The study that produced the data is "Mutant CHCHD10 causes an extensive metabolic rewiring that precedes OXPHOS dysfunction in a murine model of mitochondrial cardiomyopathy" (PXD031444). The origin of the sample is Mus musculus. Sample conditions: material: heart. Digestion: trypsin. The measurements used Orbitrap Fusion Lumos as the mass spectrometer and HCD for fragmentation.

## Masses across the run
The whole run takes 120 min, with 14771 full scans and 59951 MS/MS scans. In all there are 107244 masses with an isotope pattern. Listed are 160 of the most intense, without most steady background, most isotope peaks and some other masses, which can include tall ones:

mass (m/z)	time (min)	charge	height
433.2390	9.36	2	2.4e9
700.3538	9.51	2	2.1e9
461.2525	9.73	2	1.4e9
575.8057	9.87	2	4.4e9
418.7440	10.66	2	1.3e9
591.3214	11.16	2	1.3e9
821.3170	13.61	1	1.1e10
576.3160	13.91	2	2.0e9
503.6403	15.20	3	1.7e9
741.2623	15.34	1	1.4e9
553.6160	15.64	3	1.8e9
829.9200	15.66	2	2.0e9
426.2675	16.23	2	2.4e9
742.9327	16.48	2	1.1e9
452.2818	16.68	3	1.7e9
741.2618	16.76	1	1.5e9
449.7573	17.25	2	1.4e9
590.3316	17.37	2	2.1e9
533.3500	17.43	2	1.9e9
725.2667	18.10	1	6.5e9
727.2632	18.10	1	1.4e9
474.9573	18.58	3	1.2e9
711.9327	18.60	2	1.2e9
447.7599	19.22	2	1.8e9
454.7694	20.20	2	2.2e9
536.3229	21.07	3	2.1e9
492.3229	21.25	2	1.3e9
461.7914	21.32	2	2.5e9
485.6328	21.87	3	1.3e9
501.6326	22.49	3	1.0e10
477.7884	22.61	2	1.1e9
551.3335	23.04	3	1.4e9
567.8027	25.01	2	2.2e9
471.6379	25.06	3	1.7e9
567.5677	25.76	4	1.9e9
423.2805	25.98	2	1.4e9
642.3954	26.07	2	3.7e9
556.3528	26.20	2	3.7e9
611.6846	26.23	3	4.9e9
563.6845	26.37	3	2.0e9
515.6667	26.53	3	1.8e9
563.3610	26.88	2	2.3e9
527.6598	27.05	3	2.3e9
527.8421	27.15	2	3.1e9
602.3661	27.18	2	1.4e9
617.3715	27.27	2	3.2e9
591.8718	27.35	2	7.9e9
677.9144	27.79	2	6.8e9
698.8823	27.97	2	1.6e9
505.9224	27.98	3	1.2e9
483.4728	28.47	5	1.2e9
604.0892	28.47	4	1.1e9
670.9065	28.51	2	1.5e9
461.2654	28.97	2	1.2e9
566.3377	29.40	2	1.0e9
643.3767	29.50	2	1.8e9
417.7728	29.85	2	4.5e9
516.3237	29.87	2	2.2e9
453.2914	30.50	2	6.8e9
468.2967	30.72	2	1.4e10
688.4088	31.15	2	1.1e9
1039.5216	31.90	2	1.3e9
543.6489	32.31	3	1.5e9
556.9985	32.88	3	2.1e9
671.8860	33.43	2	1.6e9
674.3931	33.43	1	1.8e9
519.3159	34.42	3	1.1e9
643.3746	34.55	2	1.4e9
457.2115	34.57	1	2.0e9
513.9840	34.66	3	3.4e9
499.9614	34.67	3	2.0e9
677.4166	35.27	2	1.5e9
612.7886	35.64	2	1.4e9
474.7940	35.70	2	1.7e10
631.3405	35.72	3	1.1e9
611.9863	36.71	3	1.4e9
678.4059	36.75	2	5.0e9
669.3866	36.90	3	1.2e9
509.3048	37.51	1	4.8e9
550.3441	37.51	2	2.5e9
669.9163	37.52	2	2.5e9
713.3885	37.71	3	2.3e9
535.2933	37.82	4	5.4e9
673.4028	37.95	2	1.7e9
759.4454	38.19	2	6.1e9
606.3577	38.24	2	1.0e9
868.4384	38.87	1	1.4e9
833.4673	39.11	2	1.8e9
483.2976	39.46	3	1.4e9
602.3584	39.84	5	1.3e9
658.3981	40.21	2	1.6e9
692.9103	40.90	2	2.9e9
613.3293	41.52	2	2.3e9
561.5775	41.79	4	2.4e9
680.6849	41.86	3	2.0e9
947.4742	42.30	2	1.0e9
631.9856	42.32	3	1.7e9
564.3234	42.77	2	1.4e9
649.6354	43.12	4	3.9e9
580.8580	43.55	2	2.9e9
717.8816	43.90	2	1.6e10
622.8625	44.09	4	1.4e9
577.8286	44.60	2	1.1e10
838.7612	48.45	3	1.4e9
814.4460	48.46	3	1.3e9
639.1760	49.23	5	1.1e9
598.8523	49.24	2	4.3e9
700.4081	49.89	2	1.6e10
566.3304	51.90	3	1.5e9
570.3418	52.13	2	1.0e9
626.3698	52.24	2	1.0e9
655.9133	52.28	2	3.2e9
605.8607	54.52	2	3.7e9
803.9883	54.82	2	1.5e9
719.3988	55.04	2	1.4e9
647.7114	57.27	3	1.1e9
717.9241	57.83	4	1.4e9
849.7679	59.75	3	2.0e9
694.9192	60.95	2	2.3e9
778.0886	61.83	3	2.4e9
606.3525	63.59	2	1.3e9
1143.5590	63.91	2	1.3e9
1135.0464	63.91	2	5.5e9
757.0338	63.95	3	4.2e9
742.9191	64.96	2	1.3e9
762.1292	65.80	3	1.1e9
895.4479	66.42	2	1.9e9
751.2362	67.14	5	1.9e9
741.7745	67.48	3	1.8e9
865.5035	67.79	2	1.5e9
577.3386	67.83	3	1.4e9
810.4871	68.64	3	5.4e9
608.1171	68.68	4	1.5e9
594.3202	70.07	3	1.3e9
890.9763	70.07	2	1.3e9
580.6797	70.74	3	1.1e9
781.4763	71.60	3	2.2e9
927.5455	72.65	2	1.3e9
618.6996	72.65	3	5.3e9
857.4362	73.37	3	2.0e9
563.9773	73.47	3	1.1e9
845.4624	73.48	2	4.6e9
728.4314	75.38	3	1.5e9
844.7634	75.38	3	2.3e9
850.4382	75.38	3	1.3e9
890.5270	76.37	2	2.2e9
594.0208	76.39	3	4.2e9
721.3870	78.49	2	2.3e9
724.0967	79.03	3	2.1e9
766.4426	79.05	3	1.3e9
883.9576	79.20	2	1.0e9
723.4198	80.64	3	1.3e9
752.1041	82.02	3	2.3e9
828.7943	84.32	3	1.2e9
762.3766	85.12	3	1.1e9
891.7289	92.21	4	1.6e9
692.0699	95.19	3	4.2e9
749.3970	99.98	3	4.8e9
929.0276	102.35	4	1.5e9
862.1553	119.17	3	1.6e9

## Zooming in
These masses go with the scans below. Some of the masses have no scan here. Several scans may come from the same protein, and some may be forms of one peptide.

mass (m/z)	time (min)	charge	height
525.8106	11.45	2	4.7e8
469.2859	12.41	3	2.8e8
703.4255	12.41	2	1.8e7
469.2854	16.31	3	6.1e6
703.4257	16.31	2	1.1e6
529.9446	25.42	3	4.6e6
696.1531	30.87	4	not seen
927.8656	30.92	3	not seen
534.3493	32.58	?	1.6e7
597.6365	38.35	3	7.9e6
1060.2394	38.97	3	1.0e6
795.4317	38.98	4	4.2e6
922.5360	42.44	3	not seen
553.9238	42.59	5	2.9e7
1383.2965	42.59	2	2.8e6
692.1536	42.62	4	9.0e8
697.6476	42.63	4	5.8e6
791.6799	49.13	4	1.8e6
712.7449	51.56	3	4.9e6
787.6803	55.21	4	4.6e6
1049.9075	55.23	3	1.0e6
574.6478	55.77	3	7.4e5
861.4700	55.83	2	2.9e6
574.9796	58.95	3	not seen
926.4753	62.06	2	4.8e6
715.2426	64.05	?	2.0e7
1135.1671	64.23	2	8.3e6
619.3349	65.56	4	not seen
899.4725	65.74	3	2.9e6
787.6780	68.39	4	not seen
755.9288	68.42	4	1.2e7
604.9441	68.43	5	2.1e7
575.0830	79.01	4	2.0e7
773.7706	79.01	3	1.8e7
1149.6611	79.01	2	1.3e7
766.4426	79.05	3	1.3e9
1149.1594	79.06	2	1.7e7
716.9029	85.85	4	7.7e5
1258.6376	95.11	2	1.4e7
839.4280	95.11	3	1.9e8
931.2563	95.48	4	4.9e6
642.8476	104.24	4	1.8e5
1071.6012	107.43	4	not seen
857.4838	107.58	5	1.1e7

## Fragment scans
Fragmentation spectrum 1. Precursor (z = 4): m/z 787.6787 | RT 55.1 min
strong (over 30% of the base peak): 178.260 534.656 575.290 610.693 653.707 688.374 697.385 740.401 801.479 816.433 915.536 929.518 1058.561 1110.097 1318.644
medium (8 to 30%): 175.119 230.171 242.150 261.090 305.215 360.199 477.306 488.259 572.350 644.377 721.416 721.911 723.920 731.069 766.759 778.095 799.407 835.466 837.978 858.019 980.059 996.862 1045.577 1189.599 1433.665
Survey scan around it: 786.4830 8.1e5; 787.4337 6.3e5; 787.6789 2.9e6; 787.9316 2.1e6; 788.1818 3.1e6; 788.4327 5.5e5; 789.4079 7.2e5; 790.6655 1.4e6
Suggested sequence: [+304.2071]-K[+304.2071]K[+304.2071]MEGDLN[+0.9840]EMEIQLSQANR
Estimated confidence: 0.99
Protein: Myosin-6 (Myh6, Q02566)
Peak annotations: y(7) (816.43), b(8)^3+ (610.69), y(6) (688.37), y(5) (575.29), b(11)^3+ (740.40), b(9)^3+ (653.71), y(8) (929.52), b(6)^3+ (534.66), y(11) (1318.64), b(6)^2+ (801.48), b(8)^2+ (915.54), b(10)^3+ (697.39), y(9) (1058.56), b(11)^2+ (1110.10), y(10) (1189.60), y(1) (175.12), b(7)^3+ (572.35), y(7)-17 (799.41), b(9)^2+ (980.06), b(7)^2+ (858.02), y(3) (360.20), b(10)^2+ (1045.58), y(12) (1433.67), internal ME (261.09), internal IQ (242.15), y(4) (488.26), tag ion (305.22), b(4)^3+ (477.31), b(12)^3+ (778.10)

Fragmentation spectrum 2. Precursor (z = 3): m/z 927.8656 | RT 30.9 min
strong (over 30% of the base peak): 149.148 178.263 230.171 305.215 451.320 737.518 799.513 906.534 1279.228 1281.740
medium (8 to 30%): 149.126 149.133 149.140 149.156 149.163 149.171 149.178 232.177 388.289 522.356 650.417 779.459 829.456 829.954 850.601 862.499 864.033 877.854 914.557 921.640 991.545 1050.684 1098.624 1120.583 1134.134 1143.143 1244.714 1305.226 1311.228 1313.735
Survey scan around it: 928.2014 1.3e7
Suggested sequence: [+304.2071]-K[+304.2071]LAEK[+304.2071]DEEM[+15.9949]EQAK[+304.2071]
Estimated confidence: 0.99
Protein: Myosin-6 (Myh6, Q02566) (or a close relative)
Peak annotations: p-64^3+ (906.53), y(1) (451.32), b(1) (737.52), b(6)^2+ (799.51), tag ion (305.22), y(2) (522.36), b(4) (1050.68), y(7)-64 (1120.58), b(7)^2+ (864.03), y(3) (650.42), b(3) (921.64), y(6)-64 (991.55), y(4) (779.46), y(5)-64 (862.50), b(2) (850.60)

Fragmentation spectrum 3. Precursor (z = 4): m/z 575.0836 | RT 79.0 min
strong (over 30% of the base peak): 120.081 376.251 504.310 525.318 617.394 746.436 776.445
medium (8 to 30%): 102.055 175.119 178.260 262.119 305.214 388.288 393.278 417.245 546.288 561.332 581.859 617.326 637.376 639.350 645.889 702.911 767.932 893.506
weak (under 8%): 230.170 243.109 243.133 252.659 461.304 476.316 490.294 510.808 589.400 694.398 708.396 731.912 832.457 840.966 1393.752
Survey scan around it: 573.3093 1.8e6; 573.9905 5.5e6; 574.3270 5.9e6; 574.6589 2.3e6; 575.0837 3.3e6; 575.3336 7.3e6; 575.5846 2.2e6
Suggested sequence: [+304.2071]-AQLEFNQIK[+304.2071]AEIER
Estimated confidence: 0.99
Protein: Myosin-6 (Myh6, Q02566) (or a close relative)
Peak annotations: b(2) (504.31), b(4) (746.44), b(3) (617.39), imm. F (120.08), y(6)^2+ (525.32), b(1) (376.25), y(10)^2+ (776.45), y(7)^2+ (581.86), y(9)^2+ (702.91), y(5) (617.33), y(8)^2+ (645.89), y(3) (417.25), imm. E (102.06), y(1) (175.12), tag ion (305.21), b(5) (893.51), y(10)-17^2+ (767.93), y(8)-17^2+ (637.38), internal FN (262.12), y(4) (546.29), a(3) (589.40), y(11)^2+ (840.97), y(11)-17^2+ (832.46), y(9)-17^2+ (694.40), a(2) (476.32), internal LE (243.13), internal NQ (243.11)

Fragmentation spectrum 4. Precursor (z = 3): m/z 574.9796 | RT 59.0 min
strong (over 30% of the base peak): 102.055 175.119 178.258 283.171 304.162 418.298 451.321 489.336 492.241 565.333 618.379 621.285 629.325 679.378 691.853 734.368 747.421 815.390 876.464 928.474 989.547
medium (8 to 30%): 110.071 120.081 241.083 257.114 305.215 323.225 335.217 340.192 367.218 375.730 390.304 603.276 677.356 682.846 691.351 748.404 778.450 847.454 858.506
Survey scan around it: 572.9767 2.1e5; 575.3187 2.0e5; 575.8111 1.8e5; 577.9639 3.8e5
Suggested sequence: [+304.2071]-LAEQ[+0.9840]ELIETSER
Estimated confidence: 0.90
Protein: Myosin-6 (Myh6, Q02566) (or a close relative)
Peak annotations: b(5) (876.46), b(1) (418.30), y(5) (621.29), y(6) (734.37), y(2) (304.16), y(1) (175.12), b(4) (747.42), y(4) (492.24), b(3) (618.38), b(6) (989.55), b(2) (489.34), imm. E (102.06), tag ion (305.22), y(7) (847.45), y(5)-18 (603.28), a(1) (390.30)

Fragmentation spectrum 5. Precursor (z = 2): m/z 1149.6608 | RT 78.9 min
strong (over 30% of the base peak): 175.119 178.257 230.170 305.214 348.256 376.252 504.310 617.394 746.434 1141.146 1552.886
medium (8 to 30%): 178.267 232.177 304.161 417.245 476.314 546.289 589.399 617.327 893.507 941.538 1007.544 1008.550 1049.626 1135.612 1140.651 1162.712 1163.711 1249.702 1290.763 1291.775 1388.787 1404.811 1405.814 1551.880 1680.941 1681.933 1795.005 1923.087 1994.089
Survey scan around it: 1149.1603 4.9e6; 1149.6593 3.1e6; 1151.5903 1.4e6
Suggested sequence: [+304.2071]-AQLEFNQIK[+304.2071]AEIER at M+1
Estimated confidence: 0.99
Protein: Myosin-6 (Myh6, Q02566) (or a close relative)
Peak annotations: b(1) (376.25), b(2) (504.31), p-17^2+ 13C (1141.15), y(1) (175.12), tag ion (305.21), b(4) (746.43), y(10) 13C (1552.89), a(1) (348.26), b(3) (617.39), y(3) (417.25), y(6) (1049.63), a(3) (589.40), a(2) (476.31), p-17^2+ (1140.65), y(5) (617.33), y(10) (1551.88), y(2) (304.16), b(7) (1135.61), y(4) (546.29), y(9) 13C (1405.81), y(9) (1404.81), y(7) 13C (1163.71), b(5) (893.51), y(8) 13C (1291.78), y(7) (1162.71), b(6) 13C (1008.55), b(6) (1007.54), y(8) (1290.76)

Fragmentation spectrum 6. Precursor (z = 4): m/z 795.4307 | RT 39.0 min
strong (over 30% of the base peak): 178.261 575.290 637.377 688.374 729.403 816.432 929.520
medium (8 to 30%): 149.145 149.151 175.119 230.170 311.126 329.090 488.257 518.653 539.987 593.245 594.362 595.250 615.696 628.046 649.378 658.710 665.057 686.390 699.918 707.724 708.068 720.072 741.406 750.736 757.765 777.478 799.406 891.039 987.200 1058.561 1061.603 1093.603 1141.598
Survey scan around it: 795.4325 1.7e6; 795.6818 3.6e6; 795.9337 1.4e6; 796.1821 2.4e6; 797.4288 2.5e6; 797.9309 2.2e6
Compared with scan 1, the neutral mass is about 31.01 Da heavier. Shared peaks include scan 1's y(1), y(4), y(5), y(6), y(7), y(8) and y(9). Moved by the same mass, divided by the ion's charge: scan 1's b(10)^3+ to 707.72, b(11)^3+ to 750.74.
Suggested sequence: [+304.2071]-K[+304.2071]K[+304.2071]M[+15.9949]EGDLNEM[+15.9949]EIQLSQANR
Estimated confidence: 0.99
Protein: Myosin-6 (Myh6, Q02566)
Peak annotations: y(7) (816.43), y(6) (688.37), y(5) (575.29), y(8) (929.52), y(9) (1058.56), b(9)^3+ (658.71), y(7)-17 (799.41), b(6)^3+ (539.99), b(11)^3+ (750.74), y(4) (488.26), b(10)^3+ (707.72), y(1) (175.12), y(10)-64 (1141.60), b(8)^3+ (615.70)

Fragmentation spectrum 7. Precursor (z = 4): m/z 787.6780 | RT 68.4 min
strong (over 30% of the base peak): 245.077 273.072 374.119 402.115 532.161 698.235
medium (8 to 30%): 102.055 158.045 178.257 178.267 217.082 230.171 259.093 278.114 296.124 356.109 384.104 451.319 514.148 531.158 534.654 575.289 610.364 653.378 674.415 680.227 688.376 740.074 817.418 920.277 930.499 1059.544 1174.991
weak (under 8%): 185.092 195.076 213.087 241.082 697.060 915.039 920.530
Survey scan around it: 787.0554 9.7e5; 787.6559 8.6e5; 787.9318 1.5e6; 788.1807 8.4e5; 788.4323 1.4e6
The same precursor as scan 1, but 13 min later. A modification may sit on another residue here, which would move the fragments between the two sites. Recurring here: that scan's b(6)^3+, y(5) and y(6).
Suggested sequence: [+304.2071]-K[+304.2071]K[+304.2071]MEGDLNEMEIQ[+0.9840]LSQANR
Estimated confidence: 0.90
Protein: Myosin-6 (Myh6, Q02566)
Peak annotations: b(9)^3+ (653.38), imm. E (102.06), y(7) (817.42), b(11)^3+ (740.07), y(5) (575.29), b(6)^3+ (534.65), y(8) (930.50), y(9) (1059.54), b(8)^3+ (610.36), y(6) (688.38), b(10)^3+ (697.06), b(8)^2+ (915.04)

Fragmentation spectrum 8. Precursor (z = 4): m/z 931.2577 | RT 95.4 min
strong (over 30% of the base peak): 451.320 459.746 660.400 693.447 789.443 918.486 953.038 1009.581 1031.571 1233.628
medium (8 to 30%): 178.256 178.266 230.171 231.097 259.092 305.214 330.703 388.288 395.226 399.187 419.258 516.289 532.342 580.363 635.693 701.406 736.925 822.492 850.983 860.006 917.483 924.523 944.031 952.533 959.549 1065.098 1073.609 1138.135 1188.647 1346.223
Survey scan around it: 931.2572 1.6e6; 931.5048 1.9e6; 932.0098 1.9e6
Suggested sequence: [+304.2071]-NLQEEISDLTEQLGEGGK[+304.2071]NVHELEK[+304.2071]
Estimated confidence: 0.99
Protein: Myosin-6 (Myh6, Q02566)
Peak annotations: b(5) (918.49), y(12)^2+ (953.04), b(8) (1233.63), y(1) (451.32), b(3) (660.40), b(6) (1031.57), b(4) (789.44), y(3) (693.45), y(13)^2+ (1009.58), b(2) (532.34), b(1) (419.26), y(5) (959.55), y(2) (580.36), y(4) (822.49), y(10)^2+ (860.01), y(14)^2+ (1073.61), y(14)-17^2+ (1065.10), y(15)^2+ (1138.14), y(11)^2+ (924.52), y(16)^2+ (1188.65), tag ion (305.21), y(19)^2+ (1346.22), y(12)-18^2+ (944.03), internal EE (259.09), y(12)^3+ (635.69), internal TE (231.10)

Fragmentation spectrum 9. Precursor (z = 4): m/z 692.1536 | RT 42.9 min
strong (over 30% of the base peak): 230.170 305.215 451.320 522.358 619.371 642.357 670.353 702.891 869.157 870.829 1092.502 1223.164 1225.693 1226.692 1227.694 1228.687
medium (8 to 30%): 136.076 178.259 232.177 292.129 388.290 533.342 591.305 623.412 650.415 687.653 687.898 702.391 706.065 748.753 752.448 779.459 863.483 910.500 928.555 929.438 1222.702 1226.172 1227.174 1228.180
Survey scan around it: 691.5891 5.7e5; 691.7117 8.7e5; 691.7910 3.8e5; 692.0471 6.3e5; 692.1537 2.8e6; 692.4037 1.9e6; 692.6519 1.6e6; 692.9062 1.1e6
Compared with scan 2, the neutral mass is about 15.99 Da lighter. Recurring here: that scan's y(1), y(2), y(3) and y(4).
Suggested sequence: [+304.2071]-K[+304.2071]LAEK[+304.2071]DEEMEQAK[+304.2071]
Estimated confidence: 0.99
Protein: Myosin-6 (Myh6, Q02566) (or a close relative)
Peak annotations: y(1) (451.32), y(2) (522.36), tag ion (305.22), b(8)^3+ (619.37), b(10)^3+ (706.07), y(3) (650.42), b(11)^3+ (748.75), b(6)^3+ (533.34), p-17^4+ (687.90), y(4) (779.46), y(5) (910.50), b(8)^2+ (928.56), p-18^4+ (687.65)

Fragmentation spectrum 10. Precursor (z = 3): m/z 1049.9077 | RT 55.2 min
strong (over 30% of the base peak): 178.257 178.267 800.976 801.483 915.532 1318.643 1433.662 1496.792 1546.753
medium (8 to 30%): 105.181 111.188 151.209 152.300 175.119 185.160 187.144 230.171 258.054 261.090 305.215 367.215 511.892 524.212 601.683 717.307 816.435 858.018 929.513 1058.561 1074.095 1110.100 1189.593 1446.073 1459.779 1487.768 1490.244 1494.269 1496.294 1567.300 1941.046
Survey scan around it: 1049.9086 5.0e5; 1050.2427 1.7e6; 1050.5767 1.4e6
Same neutral mass as scan 1, at another charge and at about the same time. Shared peaks include scan 1's b(11)^2+, y(1), y(7), y(8), y(9), y(10), y(11) and y(12).
Suggested sequence: [+304.2071]-K[+304.2071]K[+304.2071]MEGDLN[+0.9840]EMEIQLSQANR
Estimated confidence: 0.90
Protein: Myosin-6 (Myh6, Q02566)
Peak annotations: y(11) (1318.64), b(6)^2+ (801.48), b(8)^2+ (915.53), y(12) (1433.66), y(13) (1546.75), y(8) (929.51), y(1) (175.12), y(10) (1189.59), b(11)^2+ (1110.10), y(9) (1058.56), y(7) (816.44), b(7)^2+ (858.02), tag ion (305.22), internal ME (261.09)

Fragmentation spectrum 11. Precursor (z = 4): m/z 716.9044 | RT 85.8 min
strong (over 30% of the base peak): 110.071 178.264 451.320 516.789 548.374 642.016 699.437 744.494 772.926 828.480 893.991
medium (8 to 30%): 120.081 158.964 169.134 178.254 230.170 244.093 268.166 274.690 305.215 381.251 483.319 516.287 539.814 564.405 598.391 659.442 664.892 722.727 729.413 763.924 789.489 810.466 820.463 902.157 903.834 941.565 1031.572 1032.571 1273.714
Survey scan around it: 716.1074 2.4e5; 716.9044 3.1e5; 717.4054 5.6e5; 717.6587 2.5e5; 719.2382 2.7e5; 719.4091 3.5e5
Suggested sequence: [+304.2071]-LK[+304.2071]N[+0.9840]AYEESLEHLETFK[+304.2071]
Estimated confidence: 0.95
Protein: Myosin-6 (Myh6, Q02566) (or a close relative)
Peak annotations: b(10)^2+ (893.99), y(1) (451.32), imm. H (110.07), y(4) (828.48), y(3) (699.44), b(11)^3+ (642.02), b(8)^2+ (772.93), b(7)^2+ (729.41), y(4)-18 (810.47), y(2) (598.39), b(3)^2+ (483.32), b(8)-18^2+ (763.92), tag ion (305.22), b(6)^2+ (664.89), y(5) (941.57), b(9)-18^2+ (820.46), imm. F (120.08), b(13)^3+ (722.73), y(6)^2+ (539.81)

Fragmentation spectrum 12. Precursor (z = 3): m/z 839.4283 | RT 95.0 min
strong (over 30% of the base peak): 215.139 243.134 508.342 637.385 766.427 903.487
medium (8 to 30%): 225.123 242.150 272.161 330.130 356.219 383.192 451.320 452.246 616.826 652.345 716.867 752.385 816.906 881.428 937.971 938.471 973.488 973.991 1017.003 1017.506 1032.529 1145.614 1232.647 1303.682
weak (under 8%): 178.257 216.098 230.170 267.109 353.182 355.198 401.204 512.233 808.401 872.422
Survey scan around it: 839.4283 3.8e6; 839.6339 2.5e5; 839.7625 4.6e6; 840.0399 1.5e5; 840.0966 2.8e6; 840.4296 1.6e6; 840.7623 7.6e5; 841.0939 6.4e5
Suggested sequence: LELQSALEEAEASLEHEEGK[+304.2071]
Estimated confidence: 0.99
Protein: Myosin-6 (Myh6, Q02566) (or a close relative)
Peak annotations: b(2) (243.13), a(2) (215.14), y(5) (903.49), y(4) (766.43), y(3) (637.39), y(2) (508.34), y(16)^2+ 13C (1017.51), y(14)^2+ 13C (938.47), internal LQ (242.15), y(6) (1032.53), y(13)^2+ (881.43), y(11)^2+ (752.39), y(9)^2+ (652.35), y(5)^2+ (452.25), y(12)^2+ (816.91), y(14)^2+ (937.97), y(8) (1232.65), y(15)^2+ 13C (973.99), y(1) (451.32), b(3) (356.22), y(16)^2+ (1017.00), b(2)-18 (225.12), y(9) (1303.68), y(8)^2+ (616.83), y(10)^2+ (716.87), internal EEA (330.13), y(7) (1145.61), internal SAL (272.16), y(15)^2+ (973.49), internal EH (267.11), y(13)-18^2+ (872.42), internal SALE (401.20), y(12)-17^2+ (808.40), internal QS (216.10)

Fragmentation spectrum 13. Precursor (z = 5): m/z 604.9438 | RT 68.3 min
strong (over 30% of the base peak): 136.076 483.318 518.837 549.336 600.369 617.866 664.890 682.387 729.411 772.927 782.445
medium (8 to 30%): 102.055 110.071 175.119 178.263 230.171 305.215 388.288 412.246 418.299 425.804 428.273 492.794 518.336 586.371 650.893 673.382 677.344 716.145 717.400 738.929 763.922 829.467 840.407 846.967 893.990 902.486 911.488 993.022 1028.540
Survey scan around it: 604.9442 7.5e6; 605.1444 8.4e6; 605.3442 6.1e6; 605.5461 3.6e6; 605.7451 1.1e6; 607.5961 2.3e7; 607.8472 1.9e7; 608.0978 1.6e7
Against scan 11, the neutral mass is about 156.09 Da heavier. Shared peaks include scan 11's b(3)^2+, b(6)^2+, b(7)^2+, b(8)^2+ and b(10)^2+. Moved by the same mass, divided by the ion's charge: that scan's y(6)^2+ to 617.87 (y(7)^2+ here).
Suggested sequence: [+304.2071]-LK[+304.2071]N[+0.9840]AYEESLEHLETFK[+304.2071]R
Estimated confidence: 0.99
Protein: Myosin-6 (Myh6, Q02566) (or a close relative)
Peak annotations: b(4)^2+ (518.84), y(7)^2+ (617.87), b(3)^2+ (483.32), b(5)^2+ (600.37), b(6)^2+ (664.89), imm. Y (136.08), y(8)^2+ (682.39), y(6)^2+ (549.34), b(7)^2+ (729.41), b(8)^2+ (772.93), y(10)^2+ (782.45), b(8)-18^2+ (763.92), imm. H (110.07), y(5)^2+ (492.79), y(7)^3+ (412.25), y(11)^2+ (846.97), y(9)^2+ (738.93), b(2)^2+ (425.80), b(10)^2+ (893.99), imm. E (102.06), y(12)^2+ (911.49), tag ion (305.22), b(1) (418.30), y(1) (175.12), b(9)^2+ (829.47), y(4)^2+ (428.27), y(14)^2+ (1028.54), y(8)-18^2+ (673.38), y(12)-18^2+ (902.49), y(13)^2+ (993.02)

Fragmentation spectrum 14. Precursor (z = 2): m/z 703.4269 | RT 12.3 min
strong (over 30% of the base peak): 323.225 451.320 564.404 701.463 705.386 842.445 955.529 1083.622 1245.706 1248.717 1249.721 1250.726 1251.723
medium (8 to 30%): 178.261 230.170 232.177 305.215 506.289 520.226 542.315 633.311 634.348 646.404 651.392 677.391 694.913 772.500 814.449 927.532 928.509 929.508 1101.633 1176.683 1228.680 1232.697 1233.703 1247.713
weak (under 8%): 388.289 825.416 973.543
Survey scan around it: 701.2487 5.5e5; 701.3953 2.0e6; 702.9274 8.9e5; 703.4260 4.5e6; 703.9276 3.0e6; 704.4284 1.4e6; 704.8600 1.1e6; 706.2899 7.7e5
Suggested sequence: [+304.2071]-NSQAHLK[+304.2071]
Estimated confidence: 0.99
Protein: Myosin-6 (Myh6, Q02566)
Peak annotations: y(1) (451.32), b(5) (842.45), y(2) (564.40), y(3) (701.46), b(4) (705.39), b(6) (955.53), p-17^2+ (694.91), y(4) (772.50), a(5) (814.45), a(6) (927.53), tag ion (305.22), b(3) (634.35), a(4) (677.39), b(2) (506.29), b(5)-17 (825.42)

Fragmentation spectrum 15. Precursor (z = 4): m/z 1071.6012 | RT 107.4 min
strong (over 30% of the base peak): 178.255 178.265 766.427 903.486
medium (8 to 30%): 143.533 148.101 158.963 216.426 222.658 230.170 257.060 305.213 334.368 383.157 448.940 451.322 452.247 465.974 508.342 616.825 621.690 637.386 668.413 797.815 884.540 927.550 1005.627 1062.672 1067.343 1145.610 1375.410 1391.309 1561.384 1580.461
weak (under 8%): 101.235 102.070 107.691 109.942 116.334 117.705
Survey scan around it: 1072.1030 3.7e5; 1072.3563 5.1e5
Relative to scan 12, this peptide measures about 1767.11 Da heavier. Shared peaks include that scan's y(1), y(2), y(3), y(4), y(5), y(5)^2+, y(7) and y(8)^2+.
Suggested sequence: [+304.2071]-K[+304.2071]QLEVEK[+304.2071]LELQSALEEAEASLEHEEGK[+304.2071]
Estimated confidence: 0.90
Protein: Myosin-6 (Myh6, Q02566)
Peak annotations: y(4) (766.43), y(5) (903.49), y(2) (508.34), b(9)^2+ (1005.63), y(3) (637.39), b(15)^3+ (884.54), p-17^4+ (1067.34), y(5)^2+ (452.25), y(8)^2+ (616.83), b(20)-17^2+ (1561.38), y(7) (1145.61), b(16)^3+ (927.55), tag ion (305.21), b(6)^2+ (668.41), y(1) (451.32)

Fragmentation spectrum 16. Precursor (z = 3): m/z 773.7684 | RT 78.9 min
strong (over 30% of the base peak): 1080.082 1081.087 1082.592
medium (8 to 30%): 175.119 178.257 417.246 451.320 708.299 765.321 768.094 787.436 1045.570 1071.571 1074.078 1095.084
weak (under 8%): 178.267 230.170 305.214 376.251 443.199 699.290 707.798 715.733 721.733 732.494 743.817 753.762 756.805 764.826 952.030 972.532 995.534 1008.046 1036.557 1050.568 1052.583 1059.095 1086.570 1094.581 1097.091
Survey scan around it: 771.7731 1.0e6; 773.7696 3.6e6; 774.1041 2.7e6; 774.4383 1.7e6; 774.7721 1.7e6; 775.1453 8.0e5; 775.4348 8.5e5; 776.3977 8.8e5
Suggested sequence: not identified

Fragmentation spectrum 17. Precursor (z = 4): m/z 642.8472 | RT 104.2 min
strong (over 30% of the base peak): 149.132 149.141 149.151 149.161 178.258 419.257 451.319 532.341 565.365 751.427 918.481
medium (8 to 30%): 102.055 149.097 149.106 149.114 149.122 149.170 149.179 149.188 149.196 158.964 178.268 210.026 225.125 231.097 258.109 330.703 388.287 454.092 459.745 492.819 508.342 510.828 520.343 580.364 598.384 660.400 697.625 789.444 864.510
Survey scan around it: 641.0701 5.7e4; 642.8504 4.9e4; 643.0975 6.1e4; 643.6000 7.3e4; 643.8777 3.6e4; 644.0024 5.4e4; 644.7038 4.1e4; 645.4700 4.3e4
Against scan 8, this peptide measures about 1153.64 Da lighter. Shared peaks include that scan's b(1), b(2), b(3), b(4), b(5) and y(1).
Suggested sequence: [+304.2071]-NLQEEISDLTEQLGEGGK[+304.2071]
Estimated confidence: 0.99
Protein: Myosin-6 (Myh6, Q02566)
Peak annotations: y(3) (565.37), b(5) (918.48), b(2) (532.34), y(5) (751.43), b(1) (419.26), y(1) (451.32), b(3) (660.40), y(6) (864.51), imm. E (102.06), y(2) (508.34), b(4) (789.44)

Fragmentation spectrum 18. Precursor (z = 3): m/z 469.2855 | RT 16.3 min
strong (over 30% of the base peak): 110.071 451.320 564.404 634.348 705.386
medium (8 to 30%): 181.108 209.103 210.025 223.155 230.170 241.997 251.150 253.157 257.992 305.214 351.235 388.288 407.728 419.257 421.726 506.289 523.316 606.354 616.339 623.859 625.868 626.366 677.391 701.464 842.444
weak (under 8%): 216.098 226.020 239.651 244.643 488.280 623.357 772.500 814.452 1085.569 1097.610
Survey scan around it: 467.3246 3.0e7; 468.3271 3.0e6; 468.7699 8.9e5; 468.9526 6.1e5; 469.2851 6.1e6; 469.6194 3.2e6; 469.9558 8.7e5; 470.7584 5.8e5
Same neutral mass as scan 14, in a different charge state, but 4 min later. Shared peaks include scan 14's b(2), b(3), b(4), b(5), y(1), y(2), y(3) and y(4).
Suggested sequence: [+304.2071]-NSQAHLK[+304.2071]
Estimated confidence: 0.99
Protein: Myosin-6 (Myh6, Q02566)
Peak annotations: y(1) (451.32), imm. H (110.07), b(4) (705.39), y(2) (564.40), b(3) (634.35), b(1) (419.26), b(5)^2+ (421.73), y(3) (701.46), b(2) (506.29), a(4) (677.39), tag ion (305.21), y(3)^2+ (351.24), a(3) (606.35), internal HL-28 (223.16), b(5) (842.44), internal HL (251.15), internal AH-28 (181.11), internal AH (209.10), b(3)-18 (616.34), y(4) (772.50), a(5) (814.45), internal SQ (216.10), b(2)-18 (488.28)

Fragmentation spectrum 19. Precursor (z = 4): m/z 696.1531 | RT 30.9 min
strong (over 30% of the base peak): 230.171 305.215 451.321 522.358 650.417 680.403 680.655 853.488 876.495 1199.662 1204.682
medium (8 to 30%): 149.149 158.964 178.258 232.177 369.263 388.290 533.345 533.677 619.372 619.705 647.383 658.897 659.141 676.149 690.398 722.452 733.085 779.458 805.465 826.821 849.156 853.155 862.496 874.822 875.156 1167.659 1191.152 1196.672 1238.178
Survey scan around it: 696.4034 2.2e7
Same neutral mass as scan 2, in a different charge state and at about the same time. The peaks in common include that scan's y(1), y(2), y(3) and y(4).
Suggested sequence: [+304.2071]-K[+304.2071]LAEK[+304.2071]DEEM[+15.9949]EQAK[+304.2071]
Estimated confidence: 0.99
Protein: Myosin-6 (Myh6, Q02566) (or a close relative)
Peak annotations: y(1) (451.32), y(2) (522.36), tag ion (305.22), y(3) (650.42), b(8)^3+ 13C (619.71), y(5)-64 (862.50), b(1)^2+ (369.26), y(4) (779.46), b(8)^3+ (619.37), b(6)^3+ (533.35)

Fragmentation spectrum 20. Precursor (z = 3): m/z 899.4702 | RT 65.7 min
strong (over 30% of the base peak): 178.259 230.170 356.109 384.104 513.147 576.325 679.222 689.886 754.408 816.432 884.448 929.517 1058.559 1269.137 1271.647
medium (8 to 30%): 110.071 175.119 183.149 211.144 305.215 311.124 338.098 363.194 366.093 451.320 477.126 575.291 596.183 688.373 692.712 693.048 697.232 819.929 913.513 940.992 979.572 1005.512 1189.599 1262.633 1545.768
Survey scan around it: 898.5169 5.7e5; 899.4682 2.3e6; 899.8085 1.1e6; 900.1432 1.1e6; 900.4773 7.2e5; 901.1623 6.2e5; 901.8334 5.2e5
Compared with scan 1, this peptide measures about 451.30 Da lighter. Recurring here: that scan's y(1), y(5), y(6), y(7), y(8), y(9) and y(10). Shifted by that mass, divided by the ion's charge: scan 1's b(8)^2+ to 689.89 (b(7)^2+ here), b(9)^2+ to 754.41 (b(8)^2+ here), b(10)^2+ to 819.93 (b(9)^2+ here), b(11)^2+ to 884.45 (b(10)^2+ here).
Suggested sequence: [+304.2071]-K[+304.2071]ME[-18.0106]GDLNEMEIQLSQANR
Estimated confidence: 0.55
Not ruled out: [+304.2071]-K[+304.2071]MEGD[-18.0106]LNEMEIQLSQANR (prob. 0.35)
The fragments leave the site open.
Protein: Myosin-6 (Myh6, Q02566)
Peak annotations under the best match: b(5)^2+ (576.33), b(8)^2+ (754.41), b(10)^2+ (884.45), y(8) (929.52), y(7) (816.43), y(9) (1058.56), b(7)^2+ (689.89), y(6) (688.37), y(1) (175.12), y(5) (575.29), y(10) (1189.60), y(13) (1545.77), tag ion (305.22), b(9)^2+ (819.93), b(11)^2+ (940.99)

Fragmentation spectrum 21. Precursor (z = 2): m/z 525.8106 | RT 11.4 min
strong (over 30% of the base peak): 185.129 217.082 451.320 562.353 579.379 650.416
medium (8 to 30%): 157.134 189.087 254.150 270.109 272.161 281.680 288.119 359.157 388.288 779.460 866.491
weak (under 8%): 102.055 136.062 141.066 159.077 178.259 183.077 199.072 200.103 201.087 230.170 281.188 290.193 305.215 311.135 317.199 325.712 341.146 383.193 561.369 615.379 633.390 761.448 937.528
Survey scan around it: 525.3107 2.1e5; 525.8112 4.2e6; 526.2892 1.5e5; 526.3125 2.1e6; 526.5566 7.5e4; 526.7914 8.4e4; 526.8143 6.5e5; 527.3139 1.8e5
Suggested sequence: IASEAQK[+304.2071]
Estimated confidence: 0.80
Not ruled out: LASEAQK[+304.2071] (prob. 0.15)
Mass alone cannot separate the I and L versions.
Protein: Myosin-6 (Myh6, Q02566) (or a close relative)
Peak annotations under the best match: y(1) (451.32), y(3) (650.42), y(2) (579.38), y(2)-17 (562.35), internal SE (217.08), b(2) (185.13), a(2) (157.13), internal ASE (288.12), y(5) (866.49), internal ASE-18 (270.11), internal SE-28 (189.09), b(3) (272.16), internal ASEA (359.16), y(4) (779.46), b(3)-18 (254.15), y(2)-18 (561.37), internal EA-18 (183.08), internal AQ (200.10), internal AS (159.08), tag ion (305.22), y(3)-17 (633.39), b(4)-18 (383.19), internal SE-18 (199.07), y(6) (937.53), internal EA (201.09), y(4)-18 (761.45), internal AS-18 (141.07), imm. E (102.06)

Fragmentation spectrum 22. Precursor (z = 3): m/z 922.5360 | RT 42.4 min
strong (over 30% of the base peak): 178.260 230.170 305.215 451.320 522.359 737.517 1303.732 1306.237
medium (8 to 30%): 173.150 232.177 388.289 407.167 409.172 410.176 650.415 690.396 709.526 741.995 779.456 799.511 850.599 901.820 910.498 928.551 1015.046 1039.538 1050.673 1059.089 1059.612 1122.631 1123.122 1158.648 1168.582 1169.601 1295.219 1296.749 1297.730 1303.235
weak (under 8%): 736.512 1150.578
The same neutral mass as scan 9, in a different charge state and at about the same time. Shared peaks include that scan's b(8)^2+, y(1), y(2), y(3), y(4) and y(5).
Suggested sequence: [+304.2071]-K[+304.2071]LAEK[+304.2071]DEEMEQAK[+304.2071]
Estimated confidence: 0.99
Protein: Myosin-6 (Myh6, Q02566) (or a close relative)
Peak annotations: y(1) (451.32), tag ion (305.22), y(2) (522.36), b(1) (737.52), b(8)^2+ (928.55), y(3) (650.42), b(6)^2+ (799.51), y(4) (779.46), y(5) (910.50), b(4) (1050.67), b(2) (850.60), y(7) (1168.58), a(1) (709.53), y(6) (1039.54), b(5)^2+ (742.00), y(12)^2+ (1015.05), b(11)^2+ (1122.63), y(7)-18 (1150.58)

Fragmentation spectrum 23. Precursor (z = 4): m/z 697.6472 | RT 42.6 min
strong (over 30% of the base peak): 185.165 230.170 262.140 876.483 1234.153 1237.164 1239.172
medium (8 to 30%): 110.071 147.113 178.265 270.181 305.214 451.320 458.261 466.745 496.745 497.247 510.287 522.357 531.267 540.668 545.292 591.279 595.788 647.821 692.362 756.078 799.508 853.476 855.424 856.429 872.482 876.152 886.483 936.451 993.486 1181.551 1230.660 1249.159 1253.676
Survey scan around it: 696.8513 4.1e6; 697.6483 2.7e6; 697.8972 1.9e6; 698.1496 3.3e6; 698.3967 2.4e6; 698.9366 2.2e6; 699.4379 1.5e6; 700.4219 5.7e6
Suggested sequence: [+304.2071]-K[+304.2071]LAEK[+304.2071]DEEMEQAK[+304.2071] and a sodium ion in place of a proton (+21.982 Da), position not fixed by the fragments
Estimated confidence: 0.30
Protein: Myosin-6 (Myh6, Q02566) (or a close relative), if the peptide is right
Peak annotations: b(6)^2+ (799.51), y(1) (451.32), y(7)^2+ (595.79), y(2) (522.36), b(11)^3+ (756.08), tag ion (305.21), y(6)^2+ (531.27)

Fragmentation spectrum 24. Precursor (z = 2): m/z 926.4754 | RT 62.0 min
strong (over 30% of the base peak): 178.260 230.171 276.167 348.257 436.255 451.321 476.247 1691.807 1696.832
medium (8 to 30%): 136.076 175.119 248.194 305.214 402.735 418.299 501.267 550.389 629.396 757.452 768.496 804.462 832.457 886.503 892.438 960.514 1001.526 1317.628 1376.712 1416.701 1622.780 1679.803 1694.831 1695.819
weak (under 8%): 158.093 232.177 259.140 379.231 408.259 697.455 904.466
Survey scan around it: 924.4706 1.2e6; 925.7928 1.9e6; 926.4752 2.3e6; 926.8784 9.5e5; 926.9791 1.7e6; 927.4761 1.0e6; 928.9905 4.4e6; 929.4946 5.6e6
Suggested sequence: [+304.2071]-MVD[-18.0106]SLQTSLDAETR
Estimated confidence: 0.60
Not ruled out: [+304.2071]-MVDS[-18.0106]LQTSLDAETR (prob. 0.25)
The fragments leave the site open.
Protein: Myosin-6 (Myh6, Q02566) (or a close relative)
Peak annotations under the best match: y(4) (476.25), y(2) (276.17), b(1) (436.26), tag ion (305.21), y(1) (175.12), b(6) (960.51), y(13) (1416.70), b(5) (832.46), b(10) (1376.71), a(5) (804.46), y(8) (892.44), y(12) (1317.63), a(1) (408.26), y(2)-17 (259.14), y(1)-17 (158.09)

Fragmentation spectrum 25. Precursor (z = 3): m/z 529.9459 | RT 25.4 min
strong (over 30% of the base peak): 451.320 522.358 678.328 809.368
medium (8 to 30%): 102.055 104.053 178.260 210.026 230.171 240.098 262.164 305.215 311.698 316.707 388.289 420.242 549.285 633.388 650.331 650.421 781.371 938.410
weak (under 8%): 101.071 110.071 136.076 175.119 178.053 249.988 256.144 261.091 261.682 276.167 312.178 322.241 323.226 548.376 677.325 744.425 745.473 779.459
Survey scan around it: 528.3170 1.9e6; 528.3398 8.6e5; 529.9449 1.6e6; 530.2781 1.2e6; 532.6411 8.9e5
Against scan 9, the neutral mass is about 1177.77 Da lighter. Shared peaks include scan 9's y(1), y(2), y(3) and y(4).
Suggested sequence: [+304.2071]-DEEMEQAK[+304.2071]
Estimated confidence: 0.99
Protein: Myosin-6 (Myh6, Q02566) (or a close relative)
Peak annotations: b(3) (678.33), y(1) (451.32), y(2) (522.36), b(4) (809.37), b(2) (549.29), imm. M (104.05), b(5) (938.41), imm. E (102.06), tag ion (305.22), y(3) (650.42), y(3)-17 (633.39), a(3) (650.33), b(1) (420.24), a(4) (781.37), internal EM (261.09), imm. Q (101.07), y(2)^2+ (261.68), y(4) (779.46)

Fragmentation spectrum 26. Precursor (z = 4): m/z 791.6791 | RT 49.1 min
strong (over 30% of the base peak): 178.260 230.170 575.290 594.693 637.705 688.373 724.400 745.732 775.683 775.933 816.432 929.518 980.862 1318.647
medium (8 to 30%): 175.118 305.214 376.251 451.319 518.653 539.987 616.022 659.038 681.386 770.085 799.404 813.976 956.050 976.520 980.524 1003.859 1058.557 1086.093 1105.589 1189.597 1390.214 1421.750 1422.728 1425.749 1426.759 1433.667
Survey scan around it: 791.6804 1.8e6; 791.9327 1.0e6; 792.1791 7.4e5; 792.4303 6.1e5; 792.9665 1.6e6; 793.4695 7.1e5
Against scan 6, the neutral mass is about 15.01 Da lighter. Recurring here: scan 6's b(6)^3+, y(1), y(5), y(6), y(7), y(8) and y(9). Shifted by that mass, divided by the ion's charge: scan 6's b(11)^3+ to 745.73.
Suggested sequence: [+304.2071]-K[+304.2071]K[+304.2071]M[+15.9949]EGDLN[+0.9840]EMEIQLSQANR
Estimated confidence: 0.98
Protein: Myosin-6 (Myh6, Q02566)
Peak annotations: y(7) (816.43), p-64^4+ 13C (775.93), p-64^4+ (775.68), y(5) (575.29), y(6) (688.37), y(8) (929.52), b(11)^3+ (745.73), y(11) (1318.65), b(9)^3+ (659.04), y(9) (1058.56), y(7)-17 (799.40), tag ion (305.21), y(1) (175.12), y(10) (1189.60), b(6)^3+ (539.99), b(8)^3+ (616.02), y(12) (1433.67)

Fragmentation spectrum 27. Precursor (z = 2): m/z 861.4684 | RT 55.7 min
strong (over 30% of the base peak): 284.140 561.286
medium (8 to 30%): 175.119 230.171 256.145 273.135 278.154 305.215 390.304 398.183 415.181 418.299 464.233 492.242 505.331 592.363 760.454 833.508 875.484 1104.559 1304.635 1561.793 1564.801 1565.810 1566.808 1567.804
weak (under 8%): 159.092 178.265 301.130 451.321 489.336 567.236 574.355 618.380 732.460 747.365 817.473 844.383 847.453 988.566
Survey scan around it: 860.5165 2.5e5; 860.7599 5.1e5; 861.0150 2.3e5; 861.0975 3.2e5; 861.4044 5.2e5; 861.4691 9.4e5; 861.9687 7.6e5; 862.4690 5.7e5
Relative to scan 4, this peptide measures about 0.99 Da lighter. Recurring here: that scan's b(1), b(2), b(3), y(1), y(4) and y(7). Moved by the same mass: scan 4's b(5) to 875.48, b(6) to 988.57.
Suggested sequence: [+304.2071]-LAEQELIETSER
Estimated confidence: 0.99
Protein: Myosin-6 (Myh6, Q02566) (or a close relative)
Peak annotations: b(1) (418.30), y(1) (175.12), y(11) (1304.64), a(1) (390.30), tag ion (305.22), y(9) (1104.56), b(5) (875.48), y(4) (492.24), b(6) (988.57), y(7) (847.45), b(3) (618.38), b(2) (489.34)

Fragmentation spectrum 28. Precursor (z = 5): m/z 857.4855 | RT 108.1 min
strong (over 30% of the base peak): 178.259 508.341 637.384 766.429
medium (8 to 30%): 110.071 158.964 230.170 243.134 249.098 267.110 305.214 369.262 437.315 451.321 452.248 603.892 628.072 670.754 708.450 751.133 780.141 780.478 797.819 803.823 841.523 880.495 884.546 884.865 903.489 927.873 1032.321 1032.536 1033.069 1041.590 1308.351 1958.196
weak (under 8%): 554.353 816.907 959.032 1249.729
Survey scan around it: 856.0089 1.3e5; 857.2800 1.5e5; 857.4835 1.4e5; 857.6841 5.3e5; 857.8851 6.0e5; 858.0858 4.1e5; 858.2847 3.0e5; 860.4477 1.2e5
Same neutral mass as scan 15, at another charge. Shared peaks include scan 15's y(1), y(2), y(3), y(4), y(5) and y(5)^2+.
Suggested sequence: [+304.2071]-K[+304.2071]QLEVEK[+304.2071]LELQSALEEAEASLEHEEGK[+304.2071]
Estimated confidence: 0.99
Protein: Myosin-6 (Myh6, Q02566)
Peak annotations: y(3) (637.38), y(4) (766.43), y(2) (508.34), y(5) (903.49), y(5)^2+ (452.25), imm. H (110.07), b(12)^3+ 13C (780.48), b(9)^3+ (670.75), b(11)^3+ (751.13), b(12)^3+ (780.14), b(1)^2+ (369.26), b(14)^3+ (841.52), b(13)^3+ (803.82), tag ion (305.21), y(1) (451.32), b(10)^3+ (708.45), y(6) (1032.54), internal LE (243.13), b(5)^2+ (603.89), internal EH (267.11), internal EH-18 (249.10), y(12)^2+ (816.91), b(4)^2+ (554.35)

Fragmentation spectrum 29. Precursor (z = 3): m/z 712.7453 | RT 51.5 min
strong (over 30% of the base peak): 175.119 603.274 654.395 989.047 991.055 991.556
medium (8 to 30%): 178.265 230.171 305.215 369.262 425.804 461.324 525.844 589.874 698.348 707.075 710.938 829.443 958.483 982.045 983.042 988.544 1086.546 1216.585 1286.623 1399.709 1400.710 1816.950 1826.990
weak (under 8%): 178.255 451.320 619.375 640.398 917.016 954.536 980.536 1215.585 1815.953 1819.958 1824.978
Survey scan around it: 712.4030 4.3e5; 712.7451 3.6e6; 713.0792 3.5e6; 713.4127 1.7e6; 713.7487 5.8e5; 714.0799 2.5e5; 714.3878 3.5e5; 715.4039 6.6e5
Suggested sequence: [+304.2071]-K[+304.2071]LAEQELIET[-18.0106]SER
Estimated confidence: 0.30
Not ruled out: [+304.2071]-K[+304.2071]LAEQELIE[-18.0106]TSER (prob. 0.20); [+304.2071]-K[+304.2071]LAEQELIETSE[-18.0106]R (prob. 0.20); [+304.2071]-K[+304.2071]LAEQELIETS[-18.0106]ER (prob. 0.15)
The fragments leave the site open.
Protein: Myosin-6 (Myh6, Q02566) (or a close relative)
Peak annotations under the best match: y(5) (603.27), b(6)^2+ (654.40), y(1) (175.12), y(7) (829.44), y(6)-18 (698.35), b(7)^2+ (710.94), b(4)^2+ (525.84), y(9) (1086.55), b(5)^2+ (589.87), y(11) (1286.62), b(1)^2+ (369.26), y(8) (958.48), y(12) 13C (1400.71), b(3)^2+ (461.32), p-17^3+ (707.08), tag ion (305.22), b(2)^2+ (425.80), y(12) (1399.71), y(10) 13C (1216.59), y(10) (1215.59)

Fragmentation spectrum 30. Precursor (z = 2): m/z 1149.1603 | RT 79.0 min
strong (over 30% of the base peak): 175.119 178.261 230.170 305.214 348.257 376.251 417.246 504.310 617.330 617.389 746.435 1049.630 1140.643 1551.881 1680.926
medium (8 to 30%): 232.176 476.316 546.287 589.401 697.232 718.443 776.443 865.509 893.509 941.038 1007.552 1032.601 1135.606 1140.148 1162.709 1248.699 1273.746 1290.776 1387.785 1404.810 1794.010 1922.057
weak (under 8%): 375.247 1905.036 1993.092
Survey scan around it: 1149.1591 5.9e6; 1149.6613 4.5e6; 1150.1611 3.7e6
The same neutral mass as scan 3, in a different charge state and at about the same time. The peaks in common include scan 3's b(3), b(4), b(5), y(1), y(3), y(4), y(5) and y(10)^2+.
Suggested sequence: [+304.2071]-AQLEFNQIK[+304.2071]AEIER
Estimated confidence: 0.99
Protein: Myosin-6 (Myh6, Q02566) (or a close relative)
Peak annotations: b(1) (376.25), b(2) (504.31), b(4) (746.44), p-17^2+ (1140.64), y(1) (175.12), a(1) (348.26), y(11) (1680.93), b(3) (617.39), y(10) (1551.88), tag ion (305.21), y(6) (1049.63), y(3) (417.25), y(5) (617.33), y(9) (1404.81), b(7) (1135.61), y(7) (1162.71), y(12) (1794.01), a(2) (476.32), a(3) (589.40), p-18^2+ (1140.15), y(8) (1290.78), y(13) (1922.06), y(4) (546.29), b(6) (1007.55), b(5) (893.51), b(8) (1248.70), a(4) (718.44), y(10)^2+ (776.44), y(6)-17 (1032.60), y(8)-17 (1273.75), a(5) (865.51), y(9)-17 (1387.79), b(11)^2+ (941.04), y(13)-17 (1905.04)

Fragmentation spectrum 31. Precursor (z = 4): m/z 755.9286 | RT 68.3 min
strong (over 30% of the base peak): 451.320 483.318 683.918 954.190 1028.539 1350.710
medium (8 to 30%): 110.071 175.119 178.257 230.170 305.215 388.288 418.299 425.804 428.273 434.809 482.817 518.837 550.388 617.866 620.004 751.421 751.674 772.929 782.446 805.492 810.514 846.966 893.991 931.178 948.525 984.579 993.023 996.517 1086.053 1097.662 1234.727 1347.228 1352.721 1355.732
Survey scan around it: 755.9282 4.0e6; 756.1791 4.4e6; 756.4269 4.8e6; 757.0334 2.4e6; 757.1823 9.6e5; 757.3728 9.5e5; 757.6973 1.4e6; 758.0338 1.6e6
The same neutral mass as scan 13, at another charge and at about the same time. Shared peaks include scan 13's b(10)^2+, y(1), y(4)^2+, y(7)^2+, y(10)^2+, y(11)^2+, y(13)^2+ and y(14)^2+.
Suggested sequence: [+304.2071]-LK[+304.2071]N[+0.9840]AYEESLEHLETFK[+304.2071]R
Estimated confidence: 0.99
Protein: Myosin-6 (Myh6, Q02566) (or a close relative)
Peak annotations: b(3)^2+ (483.32), y(14)^2+ (1028.54), y(7)^2+ (617.87), b(10)^2+ (893.99), y(1) (175.12), y(15)^2+ (1086.05), b(1) (418.30), b(8)^2+ (772.93), b(2)^2+ (425.80), y(6) (1097.66), y(13)^2+ (993.02), tag ion (305.22), y(5) (984.58), y(4)^2+ (428.27), y(7) (1234.73), y(10)^2+ (782.45), b(4)^2+ (518.84), y(11)^2+ (846.97), p-18^4+ (751.42), p-17^4+ (751.67), imm. H (110.07)

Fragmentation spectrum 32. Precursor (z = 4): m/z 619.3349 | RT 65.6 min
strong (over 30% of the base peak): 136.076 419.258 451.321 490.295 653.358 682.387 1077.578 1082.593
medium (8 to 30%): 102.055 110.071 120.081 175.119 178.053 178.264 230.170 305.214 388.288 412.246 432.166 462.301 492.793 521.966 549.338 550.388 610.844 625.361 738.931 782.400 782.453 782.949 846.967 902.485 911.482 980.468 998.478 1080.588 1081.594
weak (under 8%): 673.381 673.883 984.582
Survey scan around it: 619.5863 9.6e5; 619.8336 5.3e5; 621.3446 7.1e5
Against scan 13, this peptide measures about 546.37 Da lighter. The peaks in common include scan 13's y(5)^2+, y(6)^2+, y(7)^3+, y(8)^2+, y(9)^2+, y(10)^2+, y(11)^2+ and y(12)^2+.
Suggested sequence: [+304.2071]-NAYEESLEHLETFK[+304.2071]R
Estimated confidence: 0.99
Protein: Myosin-6 (Myh6, Q02566) (or a close relative)
Peak annotations: b(2) (490.30), imm. Y (136.08), b(3) (653.36), y(8)^2+ (682.39), b(1) (419.26), b(4) (782.40), y(11)^2+ (846.97), imm. E (102.06), y(6)^2+ (549.34), y(10)^2+ 13C (782.95), y(9)^2+ (738.93), y(7)^3+ (412.25), y(5)^2+ (492.79), b(6) (998.48), imm. H (110.07), y(10)^2+ (782.45), y(1) (175.12), y(12)^2+ (911.48), tag ion (305.21), b(6)-18 (980.47), y(12)-18^2+ (902.49), a(3) (625.36), imm. F (120.08), y(10)^3+ (521.97), a(2) (462.30), y(8)-18^2+ 13C (673.88), y(8)-18^2+ (673.38), y(5) (984.58)

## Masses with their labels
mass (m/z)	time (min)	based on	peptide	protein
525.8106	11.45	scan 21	IASEAQK[+304.2071] (I or L uncertain)	Myh6 (or a close relative)
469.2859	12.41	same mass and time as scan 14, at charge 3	[+304.2071]-NSQAHLK[+304.2071]	Myh6
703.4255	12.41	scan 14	[+304.2071]-NSQAHLK[+304.2071]	Myh6
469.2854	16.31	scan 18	[+304.2071]-NSQAHLK[+304.2071]	Myh6
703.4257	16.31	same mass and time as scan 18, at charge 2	[+304.2071]-NSQAHLK[+304.2071]	Myh6
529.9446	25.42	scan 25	[+304.2071]-DEEMEQAK[+304.2071]	Myh6 (or a close relative)
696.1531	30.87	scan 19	[+304.2071]-K[+304.2071]LAEK[+304.2071]DEEM[+15.9949]EQAK[+304.2071]	Myh6 (or a close relative)
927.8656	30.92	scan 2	[+304.2071]-K[+304.2071]LAEK[+304.2071]DEEM[+15.9949]EQAK[+304.2071]	Myh6 (or a close relative)
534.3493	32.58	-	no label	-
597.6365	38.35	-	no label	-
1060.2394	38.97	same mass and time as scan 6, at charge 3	[+304.2071]-K[+304.2071]K[+304.2071]M[+15.9949]EGDLNEM[+15.9949]EIQLSQANR	Myh6
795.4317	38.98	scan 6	[+304.2071]-K[+304.2071]K[+304.2071]M[+15.9949]EGDLNEM[+15.9949]EIQLSQANR	Myh6
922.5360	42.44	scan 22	[+304.2071]-K[+304.2071]LAEK[+304.2071]DEEMEQAK[+304.2071]	Myh6 (or a close relative)
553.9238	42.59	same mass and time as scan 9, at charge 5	[+304.2071]-K[+304.2071]LAEK[+304.2071]DEEMEQAK[+304.2071]	Myh6 (or a close relative)
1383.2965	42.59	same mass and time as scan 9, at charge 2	[+304.2071]-K[+304.2071]LAEK[+304.2071]DEEMEQAK[+304.2071]	Myh6 (or a close relative)
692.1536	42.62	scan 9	[+304.2071]-K[+304.2071]LAEK[+304.2071]DEEMEQAK[+304.2071]	Myh6 (or a close relative)
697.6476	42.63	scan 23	[+304.2071]-K[+304.2071]LAEK[+304.2071]DEEMEQAK[+304.2071], carrying a sodium ion in place of a proton (+21.982 Da) at an undetermined site (only a guess)	Myh6 (or a close relative), if the peptide is right
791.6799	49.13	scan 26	[+304.2071]-K[+304.2071]K[+304.2071]M[+15.9949]EGDLN[+0.9840]EMEIQLSQANR	Myh6
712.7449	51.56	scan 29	[+304.2071]-K[+304.2071]LAEQELIET[-18.0106]SER (site uncertain)	Myh6 (or a close relative)
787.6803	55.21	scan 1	[+304.2071]-K[+304.2071]K[+304.2071]MEGDLN[+0.9840]EMEIQLSQANR	Myh6
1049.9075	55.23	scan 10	[+304.2071]-K[+304.2071]K[+304.2071]MEGDLN[+0.9840]EMEIQLSQANR	Myh6
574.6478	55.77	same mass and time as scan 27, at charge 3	[+304.2071]-LAEQELIETSER	Myh6 (or a close relative)
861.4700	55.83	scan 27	[+304.2071]-LAEQELIETSER	Myh6 (or a close relative)
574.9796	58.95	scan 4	[+304.2071]-LAEQ[+0.9840]ELIETSER	Myh6 (or a close relative)
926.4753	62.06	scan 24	[+304.2071]-MVD[-18.0106]SLQTSLDAETR (site uncertain)	Myh6 (or a close relative)
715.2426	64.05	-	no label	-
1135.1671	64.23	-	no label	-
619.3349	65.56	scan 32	[+304.2071]-NAYEESLEHLETFK[+304.2071]R	Myh6 (or a close relative)
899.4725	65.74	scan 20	[+304.2071]-K[+304.2071]ME[-18.0106]GDLNEMEIQLSQANR (site uncertain)	Myh6
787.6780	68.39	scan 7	[+304.2071]-K[+304.2071]K[+304.2071]MEGDLNEMEIQ[+0.9840]LSQANR	Myh6
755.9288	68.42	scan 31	[+304.2071]-LK[+304.2071]N[+0.9840]AYEESLEHLETFK[+304.2071]R	Myh6 (or a close relative)
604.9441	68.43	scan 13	[+304.2071]-LK[+304.2071]N[+0.9840]AYEESLEHLETFK[+304.2071]R	Myh6 (or a close relative)
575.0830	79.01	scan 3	[+304.2071]-AQLEFNQIK[+304.2071]AEIER	Myh6 (or a close relative)
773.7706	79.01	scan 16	no label	-
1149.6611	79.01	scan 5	[+304.2071]-AQLEFNQIK[+304.2071]AEIER at M+1	Myh6 (or a close relative)
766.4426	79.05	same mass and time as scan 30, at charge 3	[+304.2071]-AQLEFNQIK[+304.2071]AEIER	Myh6 (or a close relative)
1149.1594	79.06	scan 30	[+304.2071]-AQLEFNQIK[+304.2071]AEIER	Myh6 (or a close relative)
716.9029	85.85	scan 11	[+304.2071]-LK[+304.2071]N[+0.9840]AYEESLEHLETFK[+304.2071]	Myh6 (or a close relative)
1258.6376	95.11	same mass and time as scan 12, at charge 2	LELQSALEEAEASLEHEEGK[+304.2071]	Myh6 (or a close relative)
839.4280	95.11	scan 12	LELQSALEEAEASLEHEEGK[+304.2071]	Myh6 (or a close relative)
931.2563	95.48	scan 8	[+304.2071]-NLQEEISDLTEQLGEGGK[+304.2071]NVHELEK[+304.2071]	Myh6
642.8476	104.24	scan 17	[+304.2071]-NLQEEISDLTEQLGEGGK[+304.2071]	Myh6
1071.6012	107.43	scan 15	[+304.2071]-K[+304.2071]QLEVEK[+304.2071]LELQSALEEAEASLEHEEGK[+304.2071]	Myh6
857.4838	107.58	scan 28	[+304.2071]-K[+304.2071]QLEVEK[+304.2071]LELQSALEEAEASLEHEEGK[+304.2071]	Myh6

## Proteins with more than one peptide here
- Scans 1, 2, 3, 4, 5, 6, 7, 8, 9, 10, 11, 12, 13, 14, 15, 17, 18, 19, 20, 21, 22, 24, 25, 26, 27, 28, 29, 30, 31 and 32: 17 peptides of Myosin-6 (Myh6, Q02566). These scans cover residues 1486-1502, 1506-1530, 1533-1559, 1563-1589, 1595-1608, 1618-1643, 1647-1653 and 1702-1714 of its 1938 residues. 11 of the peptides could also come from a close relative. Scan 23 may belong here too.